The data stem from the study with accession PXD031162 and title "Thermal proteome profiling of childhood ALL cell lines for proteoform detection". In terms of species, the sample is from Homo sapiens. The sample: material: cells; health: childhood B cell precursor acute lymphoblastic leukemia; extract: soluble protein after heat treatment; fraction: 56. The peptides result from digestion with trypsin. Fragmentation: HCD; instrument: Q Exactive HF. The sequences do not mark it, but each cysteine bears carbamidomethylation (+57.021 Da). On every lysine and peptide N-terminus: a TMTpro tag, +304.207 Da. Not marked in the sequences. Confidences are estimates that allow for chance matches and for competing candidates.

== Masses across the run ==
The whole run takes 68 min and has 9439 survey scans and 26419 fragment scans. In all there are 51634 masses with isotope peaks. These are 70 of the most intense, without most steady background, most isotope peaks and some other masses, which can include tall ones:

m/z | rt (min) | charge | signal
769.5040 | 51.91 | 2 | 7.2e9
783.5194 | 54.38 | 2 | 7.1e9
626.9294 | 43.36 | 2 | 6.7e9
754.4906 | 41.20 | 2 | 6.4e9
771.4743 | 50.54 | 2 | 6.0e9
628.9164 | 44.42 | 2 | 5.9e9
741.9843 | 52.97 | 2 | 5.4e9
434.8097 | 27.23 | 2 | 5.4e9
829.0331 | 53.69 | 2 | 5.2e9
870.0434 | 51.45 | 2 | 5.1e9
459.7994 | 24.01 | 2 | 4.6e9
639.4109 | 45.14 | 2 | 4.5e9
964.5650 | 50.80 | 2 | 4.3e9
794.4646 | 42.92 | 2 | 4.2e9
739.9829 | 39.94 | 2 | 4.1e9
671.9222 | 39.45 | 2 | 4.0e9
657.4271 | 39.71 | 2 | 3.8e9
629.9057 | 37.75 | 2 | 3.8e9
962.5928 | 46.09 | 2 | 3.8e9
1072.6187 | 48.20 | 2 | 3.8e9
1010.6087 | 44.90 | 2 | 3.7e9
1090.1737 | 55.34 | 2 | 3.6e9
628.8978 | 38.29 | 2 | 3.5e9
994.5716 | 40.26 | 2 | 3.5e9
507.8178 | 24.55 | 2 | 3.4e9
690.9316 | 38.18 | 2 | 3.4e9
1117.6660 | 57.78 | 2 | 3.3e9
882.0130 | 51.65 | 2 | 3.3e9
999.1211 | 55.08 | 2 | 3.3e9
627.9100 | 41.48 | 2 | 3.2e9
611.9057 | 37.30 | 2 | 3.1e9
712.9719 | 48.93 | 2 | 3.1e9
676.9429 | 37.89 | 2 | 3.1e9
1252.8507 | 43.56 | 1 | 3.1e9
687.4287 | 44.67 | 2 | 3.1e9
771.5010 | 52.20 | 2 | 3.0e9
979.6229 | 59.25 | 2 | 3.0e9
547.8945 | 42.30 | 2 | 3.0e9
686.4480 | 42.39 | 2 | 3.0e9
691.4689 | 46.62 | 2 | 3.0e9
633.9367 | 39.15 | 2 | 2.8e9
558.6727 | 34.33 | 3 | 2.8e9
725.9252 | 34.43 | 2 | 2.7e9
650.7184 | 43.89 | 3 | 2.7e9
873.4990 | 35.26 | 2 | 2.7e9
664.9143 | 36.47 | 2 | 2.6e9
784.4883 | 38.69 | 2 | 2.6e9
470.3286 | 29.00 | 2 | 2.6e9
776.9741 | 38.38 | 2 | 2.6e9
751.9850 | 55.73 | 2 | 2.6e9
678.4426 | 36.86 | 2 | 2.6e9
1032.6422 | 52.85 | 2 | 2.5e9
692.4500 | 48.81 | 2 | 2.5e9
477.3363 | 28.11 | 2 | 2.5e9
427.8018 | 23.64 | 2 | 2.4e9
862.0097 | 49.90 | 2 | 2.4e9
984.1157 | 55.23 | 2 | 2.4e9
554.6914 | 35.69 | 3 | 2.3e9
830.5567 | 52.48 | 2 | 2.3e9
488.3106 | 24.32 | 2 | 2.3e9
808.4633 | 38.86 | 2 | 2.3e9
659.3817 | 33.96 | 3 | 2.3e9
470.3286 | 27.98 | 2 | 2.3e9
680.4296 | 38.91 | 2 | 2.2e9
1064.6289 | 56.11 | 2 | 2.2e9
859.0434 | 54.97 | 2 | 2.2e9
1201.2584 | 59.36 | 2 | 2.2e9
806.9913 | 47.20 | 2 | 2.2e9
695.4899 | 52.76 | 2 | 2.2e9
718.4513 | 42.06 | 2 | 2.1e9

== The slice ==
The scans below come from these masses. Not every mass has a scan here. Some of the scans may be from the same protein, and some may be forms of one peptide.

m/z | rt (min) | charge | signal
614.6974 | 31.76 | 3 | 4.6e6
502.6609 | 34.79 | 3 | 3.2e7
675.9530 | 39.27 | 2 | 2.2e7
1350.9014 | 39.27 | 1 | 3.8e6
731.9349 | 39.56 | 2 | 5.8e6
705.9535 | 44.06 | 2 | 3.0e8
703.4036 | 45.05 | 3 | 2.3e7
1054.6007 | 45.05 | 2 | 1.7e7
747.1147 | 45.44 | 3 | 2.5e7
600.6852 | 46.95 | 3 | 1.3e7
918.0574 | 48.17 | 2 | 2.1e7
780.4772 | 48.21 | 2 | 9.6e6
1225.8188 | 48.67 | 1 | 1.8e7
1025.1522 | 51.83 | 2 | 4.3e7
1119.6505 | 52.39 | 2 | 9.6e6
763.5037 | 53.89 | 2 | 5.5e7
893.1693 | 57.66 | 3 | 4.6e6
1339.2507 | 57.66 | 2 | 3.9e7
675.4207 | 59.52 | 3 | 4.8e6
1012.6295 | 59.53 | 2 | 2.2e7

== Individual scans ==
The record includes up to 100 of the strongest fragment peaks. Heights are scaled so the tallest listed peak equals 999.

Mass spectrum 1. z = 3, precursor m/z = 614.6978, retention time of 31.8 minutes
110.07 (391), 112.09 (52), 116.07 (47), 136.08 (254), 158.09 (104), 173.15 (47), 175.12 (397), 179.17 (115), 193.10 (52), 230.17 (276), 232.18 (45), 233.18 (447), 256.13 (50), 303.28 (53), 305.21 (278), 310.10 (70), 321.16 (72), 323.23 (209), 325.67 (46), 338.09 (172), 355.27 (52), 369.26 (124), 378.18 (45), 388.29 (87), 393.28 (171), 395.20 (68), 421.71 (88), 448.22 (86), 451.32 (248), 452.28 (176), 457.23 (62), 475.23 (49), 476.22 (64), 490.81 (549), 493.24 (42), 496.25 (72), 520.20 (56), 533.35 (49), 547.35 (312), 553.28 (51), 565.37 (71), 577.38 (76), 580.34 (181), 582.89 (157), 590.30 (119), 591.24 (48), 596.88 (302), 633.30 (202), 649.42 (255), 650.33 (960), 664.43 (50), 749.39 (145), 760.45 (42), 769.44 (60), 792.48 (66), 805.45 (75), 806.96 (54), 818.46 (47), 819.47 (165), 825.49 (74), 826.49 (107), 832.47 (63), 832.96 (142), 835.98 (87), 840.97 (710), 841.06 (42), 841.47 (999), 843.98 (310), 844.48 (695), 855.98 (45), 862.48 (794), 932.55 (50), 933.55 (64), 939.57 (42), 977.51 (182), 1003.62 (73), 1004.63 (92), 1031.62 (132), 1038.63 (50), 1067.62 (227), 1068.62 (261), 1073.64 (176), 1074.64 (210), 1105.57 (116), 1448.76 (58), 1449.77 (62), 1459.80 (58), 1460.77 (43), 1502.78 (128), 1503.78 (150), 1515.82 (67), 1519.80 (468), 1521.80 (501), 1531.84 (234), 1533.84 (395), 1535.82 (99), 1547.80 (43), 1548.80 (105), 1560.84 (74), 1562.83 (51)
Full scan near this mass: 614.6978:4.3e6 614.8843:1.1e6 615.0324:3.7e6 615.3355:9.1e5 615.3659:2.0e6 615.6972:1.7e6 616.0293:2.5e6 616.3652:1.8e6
Fragment assignments:
| m/z | ion |
|---|---|
| 175.12 | y1 +R |
| 395.20 | y3 +GY |
| 496.25 | y4 +T |
| 553.28 | y5 +G |
| 650.33 | y6 +P |
| 325.67 | y6++ |
| 749.39 | y7 +V |
| 862.48 | y8 +L |
| 977.51 | y9 +D |
| 1105.57 | y10 +Q |
| 369.26 | b1++ +K |
| 490.81 | b3++ +QD |
| 547.35 | b4++ +L |
| 596.88 | b5++ +V |
| 158.09 | y1-NH3 |
| 321.16 | y2-NH3 |
| 378.18 | y3-NH3 |
| 633.30 | y6-NH3 |
| 825.49 | b10-H2O++ |
| 256.13 | internal-PGT |
| 476.22 | internal-PGTGY |
| 112.09 | imm. R-NH3 |
| 136.08 | imm. Y |
| 305.21 | intact tag |
Assignment: KQDLVPGTGYR [very strong]
From: Host cell factor 2 (HCFC2, Q9Y5Z7)

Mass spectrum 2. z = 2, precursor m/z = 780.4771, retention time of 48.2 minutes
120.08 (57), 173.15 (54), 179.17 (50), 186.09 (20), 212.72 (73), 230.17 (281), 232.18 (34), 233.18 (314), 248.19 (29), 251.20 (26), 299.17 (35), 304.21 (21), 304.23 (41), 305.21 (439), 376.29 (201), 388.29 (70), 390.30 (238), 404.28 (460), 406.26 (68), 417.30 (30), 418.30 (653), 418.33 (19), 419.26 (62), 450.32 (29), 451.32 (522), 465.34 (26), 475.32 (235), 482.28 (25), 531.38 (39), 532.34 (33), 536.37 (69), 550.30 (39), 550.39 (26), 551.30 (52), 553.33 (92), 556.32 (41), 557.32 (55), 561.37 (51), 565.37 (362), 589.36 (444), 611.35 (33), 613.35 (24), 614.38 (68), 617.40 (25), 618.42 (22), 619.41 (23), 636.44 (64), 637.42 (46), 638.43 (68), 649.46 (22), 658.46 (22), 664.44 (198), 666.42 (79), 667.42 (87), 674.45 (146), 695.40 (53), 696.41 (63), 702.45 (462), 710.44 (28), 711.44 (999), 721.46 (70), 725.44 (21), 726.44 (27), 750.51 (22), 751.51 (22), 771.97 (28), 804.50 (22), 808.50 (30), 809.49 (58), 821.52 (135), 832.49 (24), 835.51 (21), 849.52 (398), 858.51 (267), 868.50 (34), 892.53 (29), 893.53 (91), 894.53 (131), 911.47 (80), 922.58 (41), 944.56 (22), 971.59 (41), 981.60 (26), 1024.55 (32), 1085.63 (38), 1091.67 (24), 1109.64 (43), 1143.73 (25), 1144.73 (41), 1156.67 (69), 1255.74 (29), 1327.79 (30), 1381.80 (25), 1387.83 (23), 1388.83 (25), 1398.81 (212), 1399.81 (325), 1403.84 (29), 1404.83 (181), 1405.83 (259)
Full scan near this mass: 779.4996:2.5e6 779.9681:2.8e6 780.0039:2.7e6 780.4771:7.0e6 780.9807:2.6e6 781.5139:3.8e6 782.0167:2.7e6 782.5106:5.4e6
Fragment assignments:
| m/z | ion |
|---|---|
| 451.32 | y1 +K |
| 614.38 | y2 +Y |
| 711.44 | y3 +P |
| 858.51 | y4 +F |
| 971.59 | y5 +L |
| 1085.63 | y6 +N |
| 1156.67 | y7 +A |
| 404.28 | b1 +V |
| 475.32 | b2 +A |
| 589.36 | b3 +N |
| 702.45 | b4 +L |
| 849.52 | b5 +F |
| 1109.64 | b7 +PY |
| 832.49 | b5-NH3 |
| 376.29 | a1 |
| 561.37 | a3 |
| 674.45 | a4 |
| 821.52 | a5 |
| 771.97 | parent-NH3++ |
| 186.09 | internal-AN |
| 299.17 | internal-ANL |
| 120.08 | imm. F |
| 305.21 | intact tag |
Assignment: VANLFPYK [moderate]; else VANIFPYK [very weak]
From: Inorganic pyrophosphatase (PPA1, Q15181) (or a close relative)

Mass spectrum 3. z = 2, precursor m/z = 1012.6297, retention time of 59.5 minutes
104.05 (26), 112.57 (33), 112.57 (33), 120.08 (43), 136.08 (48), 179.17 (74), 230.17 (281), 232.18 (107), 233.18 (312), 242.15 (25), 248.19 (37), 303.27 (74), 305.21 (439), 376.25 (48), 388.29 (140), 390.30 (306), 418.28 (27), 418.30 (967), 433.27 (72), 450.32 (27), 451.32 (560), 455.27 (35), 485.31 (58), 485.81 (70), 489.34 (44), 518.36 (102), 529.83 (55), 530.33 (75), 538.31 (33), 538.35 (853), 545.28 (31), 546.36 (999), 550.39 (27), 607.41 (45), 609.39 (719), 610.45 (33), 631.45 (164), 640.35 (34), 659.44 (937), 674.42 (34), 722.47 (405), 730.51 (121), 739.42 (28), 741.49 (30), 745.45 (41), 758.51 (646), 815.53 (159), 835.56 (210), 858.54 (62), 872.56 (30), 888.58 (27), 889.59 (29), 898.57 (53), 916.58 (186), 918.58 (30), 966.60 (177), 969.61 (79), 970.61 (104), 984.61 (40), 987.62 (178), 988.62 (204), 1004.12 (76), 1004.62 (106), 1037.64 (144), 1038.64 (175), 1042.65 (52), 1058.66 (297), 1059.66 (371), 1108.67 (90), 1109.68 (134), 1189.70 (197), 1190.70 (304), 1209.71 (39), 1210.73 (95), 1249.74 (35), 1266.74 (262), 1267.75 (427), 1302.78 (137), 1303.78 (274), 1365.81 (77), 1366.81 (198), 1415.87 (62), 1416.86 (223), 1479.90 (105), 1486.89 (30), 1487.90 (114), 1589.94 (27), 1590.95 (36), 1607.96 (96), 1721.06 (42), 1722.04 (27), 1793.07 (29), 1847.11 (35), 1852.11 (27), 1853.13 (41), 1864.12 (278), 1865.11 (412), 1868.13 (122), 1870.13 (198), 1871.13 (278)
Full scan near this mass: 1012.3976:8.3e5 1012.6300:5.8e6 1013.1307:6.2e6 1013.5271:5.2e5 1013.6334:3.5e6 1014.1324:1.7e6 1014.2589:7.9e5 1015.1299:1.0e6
Fragment assignments:
| m/z | ion |
|---|---|
| 451.32 | y1 +K |
| 538.35 | y2 +S |
| 609.39 | y3 +A |
| 722.47 | y4 +L |
| 835.56 | y5 +L |
| 966.60 | y6 +M |
| 1037.64 | y7 +A |
| 1108.67 | y8 +A |
| 1209.71 | y9 +T |
| 1266.74 | y10 +G |
| 1365.81 | y11 +V |
| 418.30 | b1 +L |
| 546.36 | b2 +Q |
| 659.44 | b3 +L |
| 758.51 | b4 +V |
| 815.53 | b5 +G |
| 916.58 | b6 +T |
| 987.62 | b7 +A |
| 1058.66 | b8 +A |
| 1189.70 | b9 +M |
| 1302.78 | b10 +L |
| 1415.87 | b11 +L |
| 1486.89 | b12 +A |
| 1589.94 | y13-NH3 |
| 898.57 | b6-H2O |
| 969.61 | b7-H2O |
| 390.30 | a1 |
| 518.36 | a2 |
| 631.45 | a3 |
| 730.51 | a4 |
| 888.58 | a6 |
| 1004.12 | parent-NH3++ |
| 242.15 | internal-QL |
| 104.05 | imm. M |
| 305.21 | intact tag |
| 889.59 | a6 isotope |
| 988.62 | b7 isotope |
| 1004.62 | parent-NH3++ isotope |
| 1038.64 | y7 isotope |
| 1059.66 | b8 isotope |
| 1590.95 | y13-NH3 isotope |
Assignment: LQLVGTAAMLLASK [very strong]
From: Cyclin-A2 (CCNA2, P20248) (or a close relative)

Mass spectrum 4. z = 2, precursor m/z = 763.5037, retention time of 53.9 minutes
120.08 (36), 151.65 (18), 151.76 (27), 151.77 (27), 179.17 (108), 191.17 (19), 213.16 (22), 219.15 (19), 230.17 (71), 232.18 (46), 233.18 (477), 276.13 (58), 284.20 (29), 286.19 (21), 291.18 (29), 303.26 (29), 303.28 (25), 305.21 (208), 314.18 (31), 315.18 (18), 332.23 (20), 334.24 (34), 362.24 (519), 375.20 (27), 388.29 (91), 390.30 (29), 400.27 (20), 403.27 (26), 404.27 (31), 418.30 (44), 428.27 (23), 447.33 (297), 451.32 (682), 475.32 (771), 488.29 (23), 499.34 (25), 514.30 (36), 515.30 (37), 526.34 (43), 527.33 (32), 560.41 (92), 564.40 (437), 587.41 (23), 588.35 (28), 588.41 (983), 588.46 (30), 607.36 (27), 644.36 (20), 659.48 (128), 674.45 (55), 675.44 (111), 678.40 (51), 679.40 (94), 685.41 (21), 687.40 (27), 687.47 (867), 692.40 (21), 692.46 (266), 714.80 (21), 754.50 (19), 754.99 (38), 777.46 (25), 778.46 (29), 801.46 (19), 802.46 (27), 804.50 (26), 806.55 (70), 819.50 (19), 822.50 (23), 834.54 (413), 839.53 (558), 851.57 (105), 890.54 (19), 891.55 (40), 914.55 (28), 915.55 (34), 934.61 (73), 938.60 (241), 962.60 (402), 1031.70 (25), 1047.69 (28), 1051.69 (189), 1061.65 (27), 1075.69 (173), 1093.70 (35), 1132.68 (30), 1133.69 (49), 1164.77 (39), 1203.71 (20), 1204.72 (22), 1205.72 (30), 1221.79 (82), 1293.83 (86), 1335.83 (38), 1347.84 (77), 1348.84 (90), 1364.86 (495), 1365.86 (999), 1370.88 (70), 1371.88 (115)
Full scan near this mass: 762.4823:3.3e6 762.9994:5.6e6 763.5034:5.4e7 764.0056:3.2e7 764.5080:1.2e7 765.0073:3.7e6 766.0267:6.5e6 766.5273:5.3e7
Fragment assignments:
| m/z | ion |
|---|---|
| 451.32 | y1 +K |
| 564.40 | y2 +L |
| 692.46 | y3 +Q |
| 839.53 | y4 +F |
| 938.60 | y5 +V |
| 1051.69 | y6 +L |
| 1164.77 | y7 +I |
| 362.24 | b1 +G |
| 475.32 | b2 +I |
| 588.41 | b3 +L |
| 687.47 | b4 +V |
| 834.54 | b5 +F |
| 962.60 | b6 +Q |
| 1075.69 | b7 +L |
| 674.45 | y3-H2O |
| 675.44 | y3-NH3 |
| 822.50 | y4-NH3 |
| 334.24 | a1 |
| 447.33 | a2 |
| 560.41 | a3 |
| 659.48 | a4 |
| 806.55 | a5 |
| 934.61 | a6 |
| 1047.69 | a7 |
| 754.50 | parent-H2O++ |
| 754.99 | parent-NH3++ |
| 213.16 | internal-LV |
| 276.13 | internal-FQ |
| 375.20 | internal-VFQ |
| 488.29 | internal-LVFQ |
| 120.08 | imm. F |
| 305.21 | intact tag |
Assignment: GILVFQLK [very strong]
From: Afadin (AFDN, P55196)

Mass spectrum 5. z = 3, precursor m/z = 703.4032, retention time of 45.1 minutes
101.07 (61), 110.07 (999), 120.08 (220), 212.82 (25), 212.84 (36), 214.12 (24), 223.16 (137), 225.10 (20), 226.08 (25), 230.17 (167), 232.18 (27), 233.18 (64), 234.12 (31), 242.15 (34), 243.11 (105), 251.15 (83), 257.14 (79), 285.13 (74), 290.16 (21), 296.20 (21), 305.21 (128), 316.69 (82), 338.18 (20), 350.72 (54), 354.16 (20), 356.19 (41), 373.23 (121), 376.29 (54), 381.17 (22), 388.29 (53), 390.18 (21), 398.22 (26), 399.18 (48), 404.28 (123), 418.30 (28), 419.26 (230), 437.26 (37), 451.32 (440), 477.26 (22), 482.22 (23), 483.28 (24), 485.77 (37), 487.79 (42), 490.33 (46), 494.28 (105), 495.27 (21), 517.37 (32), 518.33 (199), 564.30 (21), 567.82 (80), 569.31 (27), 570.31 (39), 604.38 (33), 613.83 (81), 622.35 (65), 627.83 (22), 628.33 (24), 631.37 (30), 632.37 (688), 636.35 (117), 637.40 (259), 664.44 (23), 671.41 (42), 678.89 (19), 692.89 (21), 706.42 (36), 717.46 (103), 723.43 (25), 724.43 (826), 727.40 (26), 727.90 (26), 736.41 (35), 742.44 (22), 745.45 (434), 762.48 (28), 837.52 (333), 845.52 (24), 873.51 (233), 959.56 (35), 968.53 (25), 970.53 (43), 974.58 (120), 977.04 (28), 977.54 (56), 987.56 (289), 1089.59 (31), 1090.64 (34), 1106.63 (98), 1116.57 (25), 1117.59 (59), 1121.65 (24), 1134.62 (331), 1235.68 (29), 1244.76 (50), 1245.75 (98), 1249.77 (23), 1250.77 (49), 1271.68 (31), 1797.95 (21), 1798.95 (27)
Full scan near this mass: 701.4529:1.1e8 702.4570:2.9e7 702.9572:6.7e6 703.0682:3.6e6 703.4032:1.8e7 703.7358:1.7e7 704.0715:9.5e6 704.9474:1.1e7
Fragment assignments:
| m/z | ion |
|---|---|
| 451.32 | y1 +K |
| 637.40 | y2 +W |
| 724.43 | y3 +S |
| 837.52 | y4 +I |
| 974.58 | y5 +H |
| 487.79 | y5++ |
| 1121.65 | y6 +F |
| 1235.68 | y7 +N |
| 419.26 | b1 +N |
| 518.33 | b2 +V |
| 632.37 | b3 +N |
| 745.45 | b4 +I |
| 873.51 | b5 +Q |
| 987.56 | b6 +N |
| 1134.62 | b7 +F |
| 1271.68 | b8 +H |
| 636.35 | b8++ |
| 692.89 | b9++ +I |
| 736.41 | b10++ +S |
| 706.42 | y3-H2O |
| 970.53 | b6-NH3 |
| 1117.59 | b7-NH3 |
| 627.83 | b8-NH3++ |
| 727.40 | b10-H2O++ |
| 727.90 | b10-NH3++ |
| 490.33 | a2 |
| 604.38 | a3 |
| 717.46 | a4 |
| 845.52 | a5 |
| 959.56 | a6 |
| 1106.63 | a7 |
| 214.12 | internal-VN |
| 223.16 | internal-HI-CO |
| 242.15 | internal-IQ |
| 243.11 | internal-QN |
| 251.15 | internal-HI |
| 257.14 | internal-FH-CO |
| 285.13 | internal-FH |
| 338.18 | internal-HIS |
| 356.19 | internal-NIQ |
| 390.18 | internal-QNF |
| 398.22 | internal-FHI |
| 399.18 | internal-NFH |
| 101.07 | imm. Q |
| 110.07 | imm. H |
| 120.08 | imm. F |
| 305.21 | intact tag |
| 628.33 | b8-NH3++ isotope |
Assignment: NVNIQNFHISWK [very strong]
From: Alpha-actinin-1 (ACTN1, P12814)

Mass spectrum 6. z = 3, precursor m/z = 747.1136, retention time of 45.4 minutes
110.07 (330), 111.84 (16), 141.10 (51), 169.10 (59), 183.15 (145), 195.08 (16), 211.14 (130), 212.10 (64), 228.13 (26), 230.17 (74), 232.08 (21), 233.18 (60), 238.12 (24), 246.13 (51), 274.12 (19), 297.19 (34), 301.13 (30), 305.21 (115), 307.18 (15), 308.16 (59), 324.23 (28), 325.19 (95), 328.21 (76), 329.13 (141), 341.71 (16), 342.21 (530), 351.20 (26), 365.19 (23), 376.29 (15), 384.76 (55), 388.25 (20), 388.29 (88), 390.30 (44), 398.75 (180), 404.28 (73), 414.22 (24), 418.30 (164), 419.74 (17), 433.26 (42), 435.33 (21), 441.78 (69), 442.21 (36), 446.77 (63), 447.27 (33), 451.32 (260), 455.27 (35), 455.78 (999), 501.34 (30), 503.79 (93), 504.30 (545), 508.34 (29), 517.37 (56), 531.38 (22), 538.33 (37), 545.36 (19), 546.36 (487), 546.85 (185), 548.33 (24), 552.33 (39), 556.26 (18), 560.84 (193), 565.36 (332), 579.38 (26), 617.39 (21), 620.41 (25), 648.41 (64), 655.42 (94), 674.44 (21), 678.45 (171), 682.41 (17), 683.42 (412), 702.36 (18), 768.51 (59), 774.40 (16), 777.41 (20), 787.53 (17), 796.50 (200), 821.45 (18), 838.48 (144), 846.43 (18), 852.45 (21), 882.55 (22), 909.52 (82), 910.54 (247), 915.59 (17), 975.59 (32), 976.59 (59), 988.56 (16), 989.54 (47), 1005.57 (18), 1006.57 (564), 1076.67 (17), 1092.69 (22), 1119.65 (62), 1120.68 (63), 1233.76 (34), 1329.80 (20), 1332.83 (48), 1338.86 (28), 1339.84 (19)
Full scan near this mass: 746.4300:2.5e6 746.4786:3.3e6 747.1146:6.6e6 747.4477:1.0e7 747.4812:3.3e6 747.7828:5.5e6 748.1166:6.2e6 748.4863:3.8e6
Fragment assignments:
| m/z | ion |
|---|---|
| 451.32 | y1 +K |
| 565.36 | y2 +N |
| 678.45 | y3 +L |
| 838.48 | y4 +C |
| 419.74 | y4++ |
| 909.52 | y5 +A |
| 1006.57 | y6 +P |
| 503.79 | y6++ |
| 1119.65 | y7 +L |
| 1329.80 | y9 +PL |
| 418.30 | b1 +L |
| 546.36 | b2 +Q |
| 683.42 | b3 +H |
| 342.21 | b3++ |
| 796.50 | b4 +I |
| 398.75 | b4++ |
| 910.54 | b5 +N |
| 455.78 | b5++ |
| 504.30 | b6++ +P |
| 1120.68 | b7 +L |
| 560.84 | b7++ |
| 1233.76 | b8 +L |
| 617.39 | b8++ |
| 548.33 | y2-NH3 |
| 821.45 | y4-NH3 |
| 989.54 | y6-NH3 |
| 446.77 | b5-H2O++ |
| 447.27 | b5-NH3++ |
| 552.33 | b7-NH3++ |
| 390.30 | a1 |
| 655.42 | a3 |
| 768.51 | a4 |
| 882.55 | a5 |
| 1092.69 | a7 |
| 141.10 | internal-PA-CO |
| 169.10 | internal-PA |
| 183.15 | internal-PL-CO |
| 211.14 | internal-PL |
| 212.10 | internal-NP |
| 228.13 | internal-IN |
| 232.08 | internal-AC |
| 246.13 | internal-CL-CO |
| 274.12 | internal-CL |
| 324.23 | internal-PLL |
| 325.19 | internal-INP |
| 329.13 | internal-PAC |
| 365.19 | internal-HIN |
| 442.21 | internal-LPAC |
| 556.26 | internal-PACLN |
| 110.07 | imm. H |
| 305.21 | intact tag |
Assignment: LQHINPLLPACLNK [very strong]
From: Mini-chromosome maintenance complex-binding protein (MCMBP, Q9BTE3)

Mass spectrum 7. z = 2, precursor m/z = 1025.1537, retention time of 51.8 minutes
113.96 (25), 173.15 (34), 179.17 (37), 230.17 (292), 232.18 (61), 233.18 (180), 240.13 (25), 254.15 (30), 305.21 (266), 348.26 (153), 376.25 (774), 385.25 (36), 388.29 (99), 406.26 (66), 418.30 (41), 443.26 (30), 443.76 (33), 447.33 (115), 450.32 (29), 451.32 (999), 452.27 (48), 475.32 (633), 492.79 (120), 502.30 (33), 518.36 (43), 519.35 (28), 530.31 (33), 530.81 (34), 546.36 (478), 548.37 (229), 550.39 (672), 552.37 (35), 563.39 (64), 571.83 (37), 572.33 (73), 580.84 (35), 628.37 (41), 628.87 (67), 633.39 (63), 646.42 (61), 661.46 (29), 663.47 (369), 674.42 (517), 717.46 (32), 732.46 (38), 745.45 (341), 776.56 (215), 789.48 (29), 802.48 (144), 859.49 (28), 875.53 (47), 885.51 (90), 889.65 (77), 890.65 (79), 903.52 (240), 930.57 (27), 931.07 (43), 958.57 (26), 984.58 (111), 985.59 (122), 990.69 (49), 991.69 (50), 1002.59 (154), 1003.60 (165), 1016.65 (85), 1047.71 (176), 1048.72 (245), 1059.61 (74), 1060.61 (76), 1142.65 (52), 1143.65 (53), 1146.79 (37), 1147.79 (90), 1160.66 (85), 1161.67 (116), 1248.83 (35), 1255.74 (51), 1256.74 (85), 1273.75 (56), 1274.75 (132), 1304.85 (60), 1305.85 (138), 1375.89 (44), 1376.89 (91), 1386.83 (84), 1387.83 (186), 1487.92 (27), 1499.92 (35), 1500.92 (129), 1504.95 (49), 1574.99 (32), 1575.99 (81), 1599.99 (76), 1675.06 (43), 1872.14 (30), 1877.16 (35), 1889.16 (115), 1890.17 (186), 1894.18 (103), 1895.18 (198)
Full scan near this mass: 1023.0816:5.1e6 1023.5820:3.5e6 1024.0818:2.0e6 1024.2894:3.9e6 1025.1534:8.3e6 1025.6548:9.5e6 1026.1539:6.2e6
Fragment assignments:
| m/z | ion |
|---|---|
| 451.32 | y1 +K |
| 550.39 | y2 +V |
| 663.47 | y3 +I |
| 776.56 | y4 +L |
| 889.65 | y5 +L |
| 990.69 | y6 +T |
| 1047.71 | y7 +G |
| 1304.85 | y10 +GTV |
| 1375.89 | y11 +A |
| 1574.99 | y13 +AQ |
| 376.25 | b1 +A |
| 475.32 | b2 +V |
| 546.36 | b3 +A |
| 674.42 | b4 +Q |
| 745.45 | b5 +A |
| 802.48 | b6 +G |
| 903.52 | b7 +T |
| 1002.59 | b8 +V |
| 1059.61 | b9 +G |
| 1160.66 | b10 +T |
| 1273.75 | b11 +L |
| 1386.83 | b12 +L |
| 1499.92 | b13 +I |
| 885.51 | b7-H2O |
| 984.58 | b8-H2O |
| 1142.65 | b10-H2O |
| 1255.74 | b11-H2O |
| 348.26 | a1 |
| 447.33 | a2 |
| 518.36 | a3 |
| 646.42 | a4 |
| 717.46 | a5 |
| 875.53 | a7 |
| 385.25 | internal-GTLL |
| 305.21 | intact tag |
| 890.65 | y5 isotope |
| 985.59 | b8-H2O isotope |
| 991.69 | y6 isotope |
| 1003.60 | b8 isotope |
| 1060.61 | b9 isotope |
| 1143.65 | b10-H2O isotope |
| 1161.67 | b10 isotope |
Assignment: AVAQAGTVGTLLIVK [very strong]
From: Triokinase/FMN cyclase (TKFC, Q3LXA3)

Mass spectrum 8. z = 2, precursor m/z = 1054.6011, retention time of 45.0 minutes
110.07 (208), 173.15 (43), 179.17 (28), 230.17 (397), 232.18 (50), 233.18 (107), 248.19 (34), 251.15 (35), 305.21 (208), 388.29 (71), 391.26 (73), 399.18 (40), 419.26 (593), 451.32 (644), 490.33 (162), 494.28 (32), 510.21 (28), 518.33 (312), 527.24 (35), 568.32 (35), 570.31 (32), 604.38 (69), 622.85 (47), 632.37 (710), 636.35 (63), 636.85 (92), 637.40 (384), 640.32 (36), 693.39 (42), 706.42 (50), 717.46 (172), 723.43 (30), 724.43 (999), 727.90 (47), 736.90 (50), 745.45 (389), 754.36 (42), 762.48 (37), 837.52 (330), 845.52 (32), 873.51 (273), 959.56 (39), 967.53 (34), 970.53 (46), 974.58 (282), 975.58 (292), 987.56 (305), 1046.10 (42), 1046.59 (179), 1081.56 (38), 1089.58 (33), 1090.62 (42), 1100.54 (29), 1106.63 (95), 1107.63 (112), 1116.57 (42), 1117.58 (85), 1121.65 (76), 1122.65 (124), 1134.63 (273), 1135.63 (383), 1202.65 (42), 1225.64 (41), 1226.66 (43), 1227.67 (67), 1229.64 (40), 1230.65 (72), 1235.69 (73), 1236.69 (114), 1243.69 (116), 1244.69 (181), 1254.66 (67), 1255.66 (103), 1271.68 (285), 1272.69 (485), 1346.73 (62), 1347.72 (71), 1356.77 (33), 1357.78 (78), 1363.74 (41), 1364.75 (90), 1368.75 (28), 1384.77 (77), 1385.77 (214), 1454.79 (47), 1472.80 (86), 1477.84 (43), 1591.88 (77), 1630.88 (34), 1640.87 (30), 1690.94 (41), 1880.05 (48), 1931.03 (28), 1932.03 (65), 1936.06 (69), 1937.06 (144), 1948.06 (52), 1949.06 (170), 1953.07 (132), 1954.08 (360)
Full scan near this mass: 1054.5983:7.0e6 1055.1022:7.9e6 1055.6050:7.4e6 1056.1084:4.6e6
The same neutral mass as scan 5, at another charge and at about the same time. Shared peaks include that scan's b8++, y1, y2, y3, y4, y5, y6 and y7.
Fragment assignments:
| m/z | ion |
|---|---|
| 451.32 | y1 +K |
| 637.40 | y2 +W |
| 724.43 | y3 +S |
| 837.52 | y4 +I |
| 974.58 | y5 +H |
| 1121.65 | y6 +F |
| 1235.69 | y7 +N |
| 1363.74 | y8 +Q |
| 419.26 | b1 +N |
| 518.33 | b2 +V |
| 632.37 | b3 +N |
| 745.45 | b4 +I |
| 873.51 | b5 +Q |
| 987.56 | b6 +N |
| 1134.63 | b7 +F |
| 1271.68 | b8 +H |
| 636.35 | b8++ |
| 1384.77 | b9 +I |
| 706.42 | y3-H2O |
| 1346.73 | y8-NH3 |
| 970.53 | b6-NH3 |
| 1254.66 | b8-NH3 |
| 391.26 | a1 |
| 490.33 | a2 |
| 604.38 | a3 |
| 717.46 | a4 |
| 845.52 | a5 |
| 959.56 | a6 |
| 1106.63 | a7 |
| 1243.69 | a8 |
| 1356.77 | a9 |
| 1046.10 | parent-NH3++ |
| 251.15 | internal-HI |
| 399.18 | internal-NFH |
| 527.24 | internal-QNFH |
| 110.07 | imm. H |
| 305.21 | intact tag |
| 636.85 | b8++ isotope |
| 975.58 | y5 isotope |
| 1107.63 | a7 isotope |
| 1135.63 | b7 isotope |
| 1255.66 | b8-NH3 isotope |
Assignment: NVNIQNFHISWK [very strong]
From: Alpha-actinin-1 (ACTN1, P12814)

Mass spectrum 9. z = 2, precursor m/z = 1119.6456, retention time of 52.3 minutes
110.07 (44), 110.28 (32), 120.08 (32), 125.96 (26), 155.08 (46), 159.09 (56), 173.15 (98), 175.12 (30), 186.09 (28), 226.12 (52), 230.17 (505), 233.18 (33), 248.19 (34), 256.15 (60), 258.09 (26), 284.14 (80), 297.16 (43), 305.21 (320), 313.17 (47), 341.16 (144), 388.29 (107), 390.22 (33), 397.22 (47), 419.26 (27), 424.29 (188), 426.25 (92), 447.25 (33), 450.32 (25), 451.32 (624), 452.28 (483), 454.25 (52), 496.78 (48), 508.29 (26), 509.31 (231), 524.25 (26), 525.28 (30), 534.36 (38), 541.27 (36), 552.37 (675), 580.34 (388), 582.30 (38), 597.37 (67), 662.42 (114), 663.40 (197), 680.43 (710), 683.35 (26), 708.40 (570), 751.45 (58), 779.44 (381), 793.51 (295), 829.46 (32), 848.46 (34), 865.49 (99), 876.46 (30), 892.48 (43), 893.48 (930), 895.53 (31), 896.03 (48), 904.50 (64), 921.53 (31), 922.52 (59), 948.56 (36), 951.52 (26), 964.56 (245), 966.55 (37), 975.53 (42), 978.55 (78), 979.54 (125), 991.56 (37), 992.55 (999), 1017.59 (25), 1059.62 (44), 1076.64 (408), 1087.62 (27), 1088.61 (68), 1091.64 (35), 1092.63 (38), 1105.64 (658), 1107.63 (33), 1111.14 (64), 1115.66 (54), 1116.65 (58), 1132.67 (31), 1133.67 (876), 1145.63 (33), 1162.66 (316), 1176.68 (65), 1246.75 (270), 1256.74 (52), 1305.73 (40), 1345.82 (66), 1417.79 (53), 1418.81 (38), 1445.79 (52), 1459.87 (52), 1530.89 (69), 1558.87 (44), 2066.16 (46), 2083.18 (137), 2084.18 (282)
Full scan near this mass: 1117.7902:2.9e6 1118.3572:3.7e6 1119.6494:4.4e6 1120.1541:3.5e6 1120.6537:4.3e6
Fragment assignments:
| m/z | ion |
|---|---|
| 451.32 | y1 +K |
| 552.37 | y2 +T |
| 680.43 | y3 +Q |
| 793.51 | y4 +I |
| 1076.64 | y6 +PW |
| 1133.67 | y7 +G |
| 1246.75 | y8 +I |
| 1345.82 | y9 +V |
| 1459.87 | y10 +N |
| 1530.89 | y11 +A |
| 452.28 | b1 +F |
| 509.31 | b2 +G |
| 580.34 | b3 +A |
| 708.40 | b4 +Q |
| 779.44 | b5 +A |
| 893.48 | b6 +N |
| 992.55 | b7 +V |
| 1105.64 | b8 +I |
| 1162.66 | b9 +G |
| 1445.79 | b11 +PW |
| 1558.87 | b12 +I |
| 534.36 | y2-H2O |
| 662.42 | y3-H2O |
| 663.40 | y3-NH3 |
| 1059.62 | y6-NH3 |
| 1115.66 | y7-H2O |
| 1116.65 | y7-NH3 |
| 876.46 | b6-NH3 |
| 975.53 | b7-NH3 |
| 1087.62 | b8-H2O |
| 1088.61 | b8-NH3 |
| 1145.63 | b9-NH3 |
| 424.29 | a1 |
| 751.45 | a5 |
| 865.49 | a6 |
| 964.56 | a7 |
| 1417.79 | a11 |
| 1111.14 | parent-NH3++ |
| 155.08 | internal-GP |
| 186.09 | internal-AN |
| 256.15 | internal-PW-CO |
| 284.14 | internal-PW |
| 341.16 | internal-GPW |
| 397.22 | internal-PWI |
| 454.25 | internal-IGPW |
| 525.28 | internal-PWIQ |
| 120.08 | imm. F |
| 159.09 | imm. W |
| 305.21 | intact tag |
Assignment: FGAQANVIGPWIQTK [very strong]
From: Alpha-actinin-1 (ACTN1, P12814)

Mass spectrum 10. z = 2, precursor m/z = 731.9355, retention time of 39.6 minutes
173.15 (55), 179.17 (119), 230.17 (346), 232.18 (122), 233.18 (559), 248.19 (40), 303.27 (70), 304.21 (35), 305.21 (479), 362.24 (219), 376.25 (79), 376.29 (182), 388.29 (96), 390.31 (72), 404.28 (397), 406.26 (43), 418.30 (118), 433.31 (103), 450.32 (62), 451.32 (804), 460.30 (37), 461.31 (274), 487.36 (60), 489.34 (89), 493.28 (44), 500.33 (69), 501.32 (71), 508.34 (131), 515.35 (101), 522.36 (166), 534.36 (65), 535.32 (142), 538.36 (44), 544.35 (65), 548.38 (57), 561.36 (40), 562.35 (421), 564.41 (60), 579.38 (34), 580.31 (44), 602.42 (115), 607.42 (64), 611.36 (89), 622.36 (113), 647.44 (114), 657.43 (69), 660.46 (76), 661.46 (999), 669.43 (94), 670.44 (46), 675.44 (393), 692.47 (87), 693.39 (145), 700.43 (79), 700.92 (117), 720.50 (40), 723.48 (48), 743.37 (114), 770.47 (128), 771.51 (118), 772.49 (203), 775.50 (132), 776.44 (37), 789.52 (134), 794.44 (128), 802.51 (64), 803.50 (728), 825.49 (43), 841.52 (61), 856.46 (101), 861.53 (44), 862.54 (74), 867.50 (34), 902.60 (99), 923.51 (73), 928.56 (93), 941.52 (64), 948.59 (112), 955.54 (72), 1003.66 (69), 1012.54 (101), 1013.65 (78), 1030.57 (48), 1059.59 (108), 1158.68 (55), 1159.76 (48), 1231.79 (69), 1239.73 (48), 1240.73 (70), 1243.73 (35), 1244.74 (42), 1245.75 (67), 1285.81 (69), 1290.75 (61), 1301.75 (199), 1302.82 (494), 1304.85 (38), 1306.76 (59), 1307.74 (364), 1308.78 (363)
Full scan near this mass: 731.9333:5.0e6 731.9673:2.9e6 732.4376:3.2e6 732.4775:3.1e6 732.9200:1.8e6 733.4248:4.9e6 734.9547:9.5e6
Fragment assignments:
| m/z | ion |
|---|---|
| 451.32 | y1 +K |
| 508.34 | y2 +G |
| 607.42 | y3 +V |
| 720.50 | y4 +I |
| 362.24 | b1 +G |
| 493.28 | b2 +M |
| 580.31 | b3 +S |
| 743.37 | b4 +Y |
| 856.46 | b5 +I |
| 955.54 | b6 +V |
| 1012.54 | b7 +G |
| 433.31 | y1-H2O |
| 305.21 | intact tag |
Assignment: GMSYIVGK [strong]
From: 5'-nucleotidase domain-containing protein 3 (NT5DC3, Q86UY8)

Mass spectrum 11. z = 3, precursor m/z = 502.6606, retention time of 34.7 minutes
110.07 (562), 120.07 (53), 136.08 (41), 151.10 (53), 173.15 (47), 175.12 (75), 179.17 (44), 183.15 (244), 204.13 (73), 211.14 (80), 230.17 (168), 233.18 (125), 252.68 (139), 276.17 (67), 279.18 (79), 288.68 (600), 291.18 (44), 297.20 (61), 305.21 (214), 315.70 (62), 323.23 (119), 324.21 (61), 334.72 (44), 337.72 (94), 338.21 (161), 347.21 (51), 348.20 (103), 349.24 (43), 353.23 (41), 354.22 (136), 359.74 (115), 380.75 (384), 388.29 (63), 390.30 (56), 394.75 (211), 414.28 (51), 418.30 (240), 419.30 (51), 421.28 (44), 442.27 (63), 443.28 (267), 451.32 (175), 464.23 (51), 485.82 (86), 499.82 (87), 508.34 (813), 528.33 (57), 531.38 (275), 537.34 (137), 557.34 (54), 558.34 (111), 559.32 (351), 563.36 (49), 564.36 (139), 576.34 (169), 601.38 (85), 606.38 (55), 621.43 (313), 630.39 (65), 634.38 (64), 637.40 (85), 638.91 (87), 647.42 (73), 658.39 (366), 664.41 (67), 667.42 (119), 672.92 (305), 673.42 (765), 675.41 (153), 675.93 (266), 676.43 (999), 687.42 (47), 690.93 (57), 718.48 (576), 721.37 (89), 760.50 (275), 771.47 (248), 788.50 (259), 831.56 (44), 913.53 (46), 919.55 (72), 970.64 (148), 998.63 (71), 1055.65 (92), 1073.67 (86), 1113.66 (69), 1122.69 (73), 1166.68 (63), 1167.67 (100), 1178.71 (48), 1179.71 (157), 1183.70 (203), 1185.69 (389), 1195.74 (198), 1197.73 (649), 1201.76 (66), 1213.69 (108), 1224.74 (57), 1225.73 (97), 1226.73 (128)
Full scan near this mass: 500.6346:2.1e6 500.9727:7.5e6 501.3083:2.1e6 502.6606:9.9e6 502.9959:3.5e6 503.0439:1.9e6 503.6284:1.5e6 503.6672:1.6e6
Fragment assignments:
| m/z | ion |
|---|---|
| 451.32 | y1 +K |
| 508.34 | y2 +G |
| 621.43 | y3 +L |
| 718.48 | y4 +P |
| 359.74 | y4++ |
| 831.56 | y5 +L |
| 576.34 | b2 +RD |
| 288.68 | b2++ |
| 675.41 | b3 +V |
| 338.21 | b3++ |
| 788.50 | b4 +L |
| 394.75 | b4++ |
| 443.28 | b5++ +P |
| 998.63 | b6 +L |
| 499.82 | b6++ |
| 1055.65 | b7 +G |
| 528.33 | b7++ |
| 559.32 | b2-NH3 |
| 658.39 | b3-NH3 |
| 771.47 | b4-NH3 |
| 647.42 | a3 |
| 760.50 | a4 |
| 970.64 | a6 |
| 305.21 | intact tag |
Assignment: RDVLPLGK [very strong]
From: Mini-chromosome maintenance complex-binding protein (MCMBP, Q9BTE3)

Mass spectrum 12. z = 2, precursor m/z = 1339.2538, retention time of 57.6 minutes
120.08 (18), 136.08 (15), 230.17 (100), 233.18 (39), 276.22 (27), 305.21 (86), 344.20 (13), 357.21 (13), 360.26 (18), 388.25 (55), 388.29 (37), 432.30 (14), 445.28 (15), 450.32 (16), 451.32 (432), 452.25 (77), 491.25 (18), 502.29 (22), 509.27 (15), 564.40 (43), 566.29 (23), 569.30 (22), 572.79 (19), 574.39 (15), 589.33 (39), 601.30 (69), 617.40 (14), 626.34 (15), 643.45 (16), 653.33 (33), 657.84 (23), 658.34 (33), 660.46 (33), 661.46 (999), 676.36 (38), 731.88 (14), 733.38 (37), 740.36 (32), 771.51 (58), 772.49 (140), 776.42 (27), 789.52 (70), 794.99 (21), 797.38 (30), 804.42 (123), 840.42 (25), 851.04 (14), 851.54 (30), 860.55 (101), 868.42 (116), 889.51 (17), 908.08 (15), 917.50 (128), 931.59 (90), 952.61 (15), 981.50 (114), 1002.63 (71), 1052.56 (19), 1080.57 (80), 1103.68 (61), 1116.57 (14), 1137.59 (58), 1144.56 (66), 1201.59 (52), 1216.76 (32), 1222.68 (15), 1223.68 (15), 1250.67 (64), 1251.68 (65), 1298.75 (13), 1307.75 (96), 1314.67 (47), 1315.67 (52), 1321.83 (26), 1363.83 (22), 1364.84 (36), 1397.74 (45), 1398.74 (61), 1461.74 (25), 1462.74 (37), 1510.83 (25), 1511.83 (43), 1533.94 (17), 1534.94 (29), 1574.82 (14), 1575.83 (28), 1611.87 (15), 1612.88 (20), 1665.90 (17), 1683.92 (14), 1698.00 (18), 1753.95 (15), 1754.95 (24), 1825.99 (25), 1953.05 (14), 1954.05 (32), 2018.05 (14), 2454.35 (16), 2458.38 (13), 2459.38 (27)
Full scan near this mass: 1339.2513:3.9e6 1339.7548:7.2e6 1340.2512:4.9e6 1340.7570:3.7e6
Fragment assignments:
| m/z | ion |
|---|---|
| 451.32 | y1 +K |
| 564.40 | y2 +L |
| 661.46 | y3 +P |
| 789.52 | y4 +Q |
| 860.55 | y5 +A |
| 931.59 | y6 +A |
| 1002.63 | y7 +A |
| 1103.68 | y8 +T |
| 1216.76 | y9 +L |
| 1363.83 | y10 +F |
| 1533.94 | y12 +GL |
| 452.25 | b1 +M(+15.99) |
| 509.27 | b2 +G |
| 566.29 | b3 +G |
| 653.33 | b4 +S |
| 740.36 | b5 +S |
| 797.38 | b6 +G |
| 868.42 | b7 +A |
| 981.50 | b8 +L |
| 1144.56 | b9 +Y |
| 1201.59 | b10 +G |
| 1314.67 | b11 +L |
| 1461.74 | b12 +F |
| 1574.82 | b13 +L |
| 643.45 | y3-H2O |
| 771.51 | y4-H2O |
| 772.49 | y4-NH3 |
| 445.28 | b2-CH4SO |
| 502.29 | b3-CH4SO |
| 589.33 | b4-CH4SO |
| 676.36 | b5-CH4SO |
| 733.38 | b6-CH4SO |
| 804.42 | b7-CH4SO |
| 917.50 | b8-CH4SO |
| 1080.57 | b9-CH4SO |
| 1137.59 | b10-CH4SO |
| 1250.67 | b11-CH4SO |
| 1397.74 | b12-CH4SO |
| 1510.83 | b13-CH4SO |
| 1611.87 | b14-CH4SO |
| 1753.95 | b16-CH4SO |
| 1953.05 | b18-CH4SO |
| 840.42 | a7 |
| 1116.57 | a9 |
| 357.21 | internal-LTAA |
| 120.08 | imm. F |
| 136.08 | imm. Y |
| 305.21 | intact tag |
| 1251.68 | b11-CH4SO isotope |
| 1315.67 | b11 isotope |
| 1364.84 | y10 isotope |
| 1398.74 | b12-CH4SO isotope |
| 1462.74 | b12 isotope |
| 1511.83 | b13-CH4SO isotope |
| 1534.94 | y12 isotope |
| 1612.88 | b14-CH4SO isotope |
| 1754.95 | b16-CH4SO isotope |
| 1954.05 | b18-CH4SO isotope |
Assignment: M(+15.99)GGSSGALYGLFLTAAAQPLK [very strong]
From: Triokinase/FMN cyclase (TKFC, Q3LXA3)

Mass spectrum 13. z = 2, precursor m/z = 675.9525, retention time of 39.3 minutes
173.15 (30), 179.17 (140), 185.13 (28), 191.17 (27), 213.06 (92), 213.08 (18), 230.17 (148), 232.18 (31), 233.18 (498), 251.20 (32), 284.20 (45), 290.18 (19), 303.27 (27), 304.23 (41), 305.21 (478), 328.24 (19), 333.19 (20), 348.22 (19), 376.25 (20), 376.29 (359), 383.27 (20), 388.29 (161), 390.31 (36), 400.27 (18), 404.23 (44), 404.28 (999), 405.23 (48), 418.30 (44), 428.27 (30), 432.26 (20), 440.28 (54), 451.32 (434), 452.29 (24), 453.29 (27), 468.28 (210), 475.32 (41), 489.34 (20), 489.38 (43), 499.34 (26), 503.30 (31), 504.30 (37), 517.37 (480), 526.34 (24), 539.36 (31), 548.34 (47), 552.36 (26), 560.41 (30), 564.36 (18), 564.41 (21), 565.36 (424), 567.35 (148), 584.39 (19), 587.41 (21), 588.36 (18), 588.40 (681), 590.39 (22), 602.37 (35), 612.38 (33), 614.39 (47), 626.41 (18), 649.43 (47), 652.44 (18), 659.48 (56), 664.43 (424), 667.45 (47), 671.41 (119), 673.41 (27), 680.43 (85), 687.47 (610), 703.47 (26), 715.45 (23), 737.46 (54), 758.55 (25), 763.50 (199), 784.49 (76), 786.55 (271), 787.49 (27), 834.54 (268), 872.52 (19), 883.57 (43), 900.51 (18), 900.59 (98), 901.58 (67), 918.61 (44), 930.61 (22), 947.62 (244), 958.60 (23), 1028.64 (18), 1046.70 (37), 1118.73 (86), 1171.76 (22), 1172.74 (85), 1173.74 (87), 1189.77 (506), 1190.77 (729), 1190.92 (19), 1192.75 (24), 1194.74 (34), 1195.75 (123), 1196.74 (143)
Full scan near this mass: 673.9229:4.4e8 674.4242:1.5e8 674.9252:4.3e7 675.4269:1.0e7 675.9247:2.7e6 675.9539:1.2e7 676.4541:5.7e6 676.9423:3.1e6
Fragment assignments:
| m/z | ion |
|---|---|
| 451.32 | y1 +K |
| 565.36 | y2 +N |
| 664.43 | y3 +V |
| 763.50 | y4 +V |
| 834.54 | y5 +A |
| 947.62 | y6 +I |
| 404.28 | b1 +V |
| 517.37 | b2 +I |
| 588.40 | b3 +A |
| 687.47 | b4 +V |
| 786.55 | b5 +V |
| 900.59 | b6 +N |
| 548.34 | y2-NH3 |
| 376.29 | a1 |
| 489.38 | a2 |
| 560.41 | a3 |
| 659.48 | a4 |
| 758.55 | a5 |
| 185.13 | internal-IA |
| 284.20 | internal-IAV |
| 383.27 | internal-IAVV |
| 305.21 | intact tag |
Assignment: VIAVVNK [very strong]
From: Afadin (AFDN, P55196)

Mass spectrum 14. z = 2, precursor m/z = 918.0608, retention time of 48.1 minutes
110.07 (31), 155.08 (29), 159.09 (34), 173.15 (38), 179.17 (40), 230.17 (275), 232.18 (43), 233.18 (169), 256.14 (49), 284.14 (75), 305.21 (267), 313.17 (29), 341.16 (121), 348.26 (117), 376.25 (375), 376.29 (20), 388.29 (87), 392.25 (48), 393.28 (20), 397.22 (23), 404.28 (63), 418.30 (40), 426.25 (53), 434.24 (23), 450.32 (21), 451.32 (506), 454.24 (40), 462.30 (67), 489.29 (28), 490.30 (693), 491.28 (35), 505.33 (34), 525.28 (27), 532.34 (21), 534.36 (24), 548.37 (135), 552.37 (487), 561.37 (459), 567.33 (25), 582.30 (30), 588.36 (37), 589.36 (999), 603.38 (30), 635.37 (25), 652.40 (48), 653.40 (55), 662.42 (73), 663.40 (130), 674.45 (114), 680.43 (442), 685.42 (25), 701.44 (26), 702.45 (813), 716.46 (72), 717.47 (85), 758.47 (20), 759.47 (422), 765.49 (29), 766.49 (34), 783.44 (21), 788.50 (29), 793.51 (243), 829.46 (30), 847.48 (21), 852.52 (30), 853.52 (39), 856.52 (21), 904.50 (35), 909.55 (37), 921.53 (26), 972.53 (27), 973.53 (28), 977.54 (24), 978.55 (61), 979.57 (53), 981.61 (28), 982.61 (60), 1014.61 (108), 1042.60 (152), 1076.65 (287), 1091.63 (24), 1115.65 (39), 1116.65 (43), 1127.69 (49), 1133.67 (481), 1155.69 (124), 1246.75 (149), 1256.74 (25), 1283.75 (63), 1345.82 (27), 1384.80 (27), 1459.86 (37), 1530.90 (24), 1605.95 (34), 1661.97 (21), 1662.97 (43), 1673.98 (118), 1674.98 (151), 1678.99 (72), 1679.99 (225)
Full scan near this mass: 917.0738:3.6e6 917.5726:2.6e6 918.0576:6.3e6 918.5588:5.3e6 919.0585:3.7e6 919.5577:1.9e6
Compared with scan 9, the neutral mass is about 403.17 Da lighter. The peaks in common include that scan's y2, y3, y4, y6, y7, y8, y9 and y10. Moved by the same mass: scan 9's b9 to 759.47 (b5 here), b11 to 1042.60 (b7 here), b12 to 1155.69 (b8 here).
Fragment assignments:
| m/z | ion |
|---|---|
| 451.32 | y1 +K |
| 552.37 | y2 +T |
| 680.43 | y3 +Q |
| 793.51 | y4 +I |
| 1076.65 | y6 +PW |
| 1133.67 | y7 +G |
| 567.33 | y7++ |
| 1246.75 | y8 +I |
| 1345.82 | y9 +V |
| 1459.86 | y10 +N |
| 376.25 | b1 +A |
| 490.30 | b2 +N |
| 589.36 | b3 +V |
| 702.45 | b4 +I |
| 759.47 | b5 +G |
| 856.52 | b6 +P |
| 1042.60 | b7 +W |
| 1155.69 | b8 +I |
| 1283.75 | b9 +Q |
| 1384.80 | b10 +T |
| 534.36 | y2-H2O |
| 662.42 | y3-H2O |
| 663.40 | y3-NH3 |
| 1115.65 | y7-H2O |
| 685.42 | b4-NH3 |
| 348.26 | a1 |
| 462.30 | a2 |
| 561.37 | a3 |
| 674.45 | a4 |
| 1014.61 | a7 |
| 1127.69 | a8 |
| 909.55 | parent-NH3++ |
| 155.08 | internal-GP |
| 256.14 | internal-PW-CO |
| 284.14 | internal-PW |
| 341.16 | internal-GPW |
| 397.22 | internal-PWI |
| 454.24 | internal-IGPW |
| 525.28 | internal-PWIQ |
| 159.09 | imm. W |
| 305.21 | intact tag |
| 1116.65 | y7-H2O isotope |
Assignment: ANVIGPWIQTK [very strong]
From: Alpha-actinin-1 (ACTN1, P12814)

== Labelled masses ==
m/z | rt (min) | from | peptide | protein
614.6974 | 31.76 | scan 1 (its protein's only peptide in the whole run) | KQDLVPGTGYR | HCFC2 (rests on one peptide)
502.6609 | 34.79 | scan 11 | RDVLPLGK | MCMBP
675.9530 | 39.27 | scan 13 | VIAVVNK | AFDN
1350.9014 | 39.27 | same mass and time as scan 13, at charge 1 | VIAVVNK | AFDN
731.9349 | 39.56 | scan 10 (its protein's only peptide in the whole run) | GMSYIVGK | NT5DC3 (rests on one peptide)
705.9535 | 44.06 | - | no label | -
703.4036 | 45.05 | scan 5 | NVNIQNFHISWK | ACTN1
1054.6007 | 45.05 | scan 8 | NVNIQNFHISWK | ACTN1
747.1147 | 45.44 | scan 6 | LQHINPLLPACLNK | MCMBP
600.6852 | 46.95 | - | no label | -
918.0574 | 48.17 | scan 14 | ANVIGPWIQTK | ACTN1
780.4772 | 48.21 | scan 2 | VANLFPYK (I or L uncertain) | PPA1 (or a close relative)
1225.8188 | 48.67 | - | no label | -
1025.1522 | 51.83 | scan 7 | AVAQAGTVGTLLIVK | TKFC
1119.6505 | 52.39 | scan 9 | FGAQANVIGPWIQTK | ACTN1
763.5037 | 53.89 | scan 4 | GILVFQLK | AFDN
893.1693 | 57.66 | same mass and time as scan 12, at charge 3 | M(+15.99)GGSSGALYGLFLTAAAQPLK | TKFC
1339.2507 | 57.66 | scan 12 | M(+15.99)GGSSGALYGLFLTAAAQPLK | TKFC
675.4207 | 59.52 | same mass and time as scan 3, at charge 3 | LQLVGTAAMLLASK | CCNA2 (or a close relative)
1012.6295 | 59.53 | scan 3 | LQLVGTAAMLLASK | CCNA2 (or a close relative)

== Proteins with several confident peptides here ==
- Scans 4 and 13: 2 peptides of Afadin (AFDN, P55196). These scans cover residues 337-344 and 663-669 of its 1824 residues.
- Scans 5, 8, 9 and 14: 3 peptides of Alpha-actinin-1 (ACTN1, P12814). These scans cover residues 163-174 and 635-649 of its 892 residues.
- Scans 6 and 11: 2 peptides of Mini-chromosome maintenance complex-binding protein (MCMBP, Q9BTE3). These scans cover residues 315-328 and 381-388 of its 642 residues.
- Scans 7 and 12: 2 peptides of Triokinase/FMN cyclase (TKFC, Q3LXA3). These scans cover residues 95-109 and 443-463 of its 575 residues.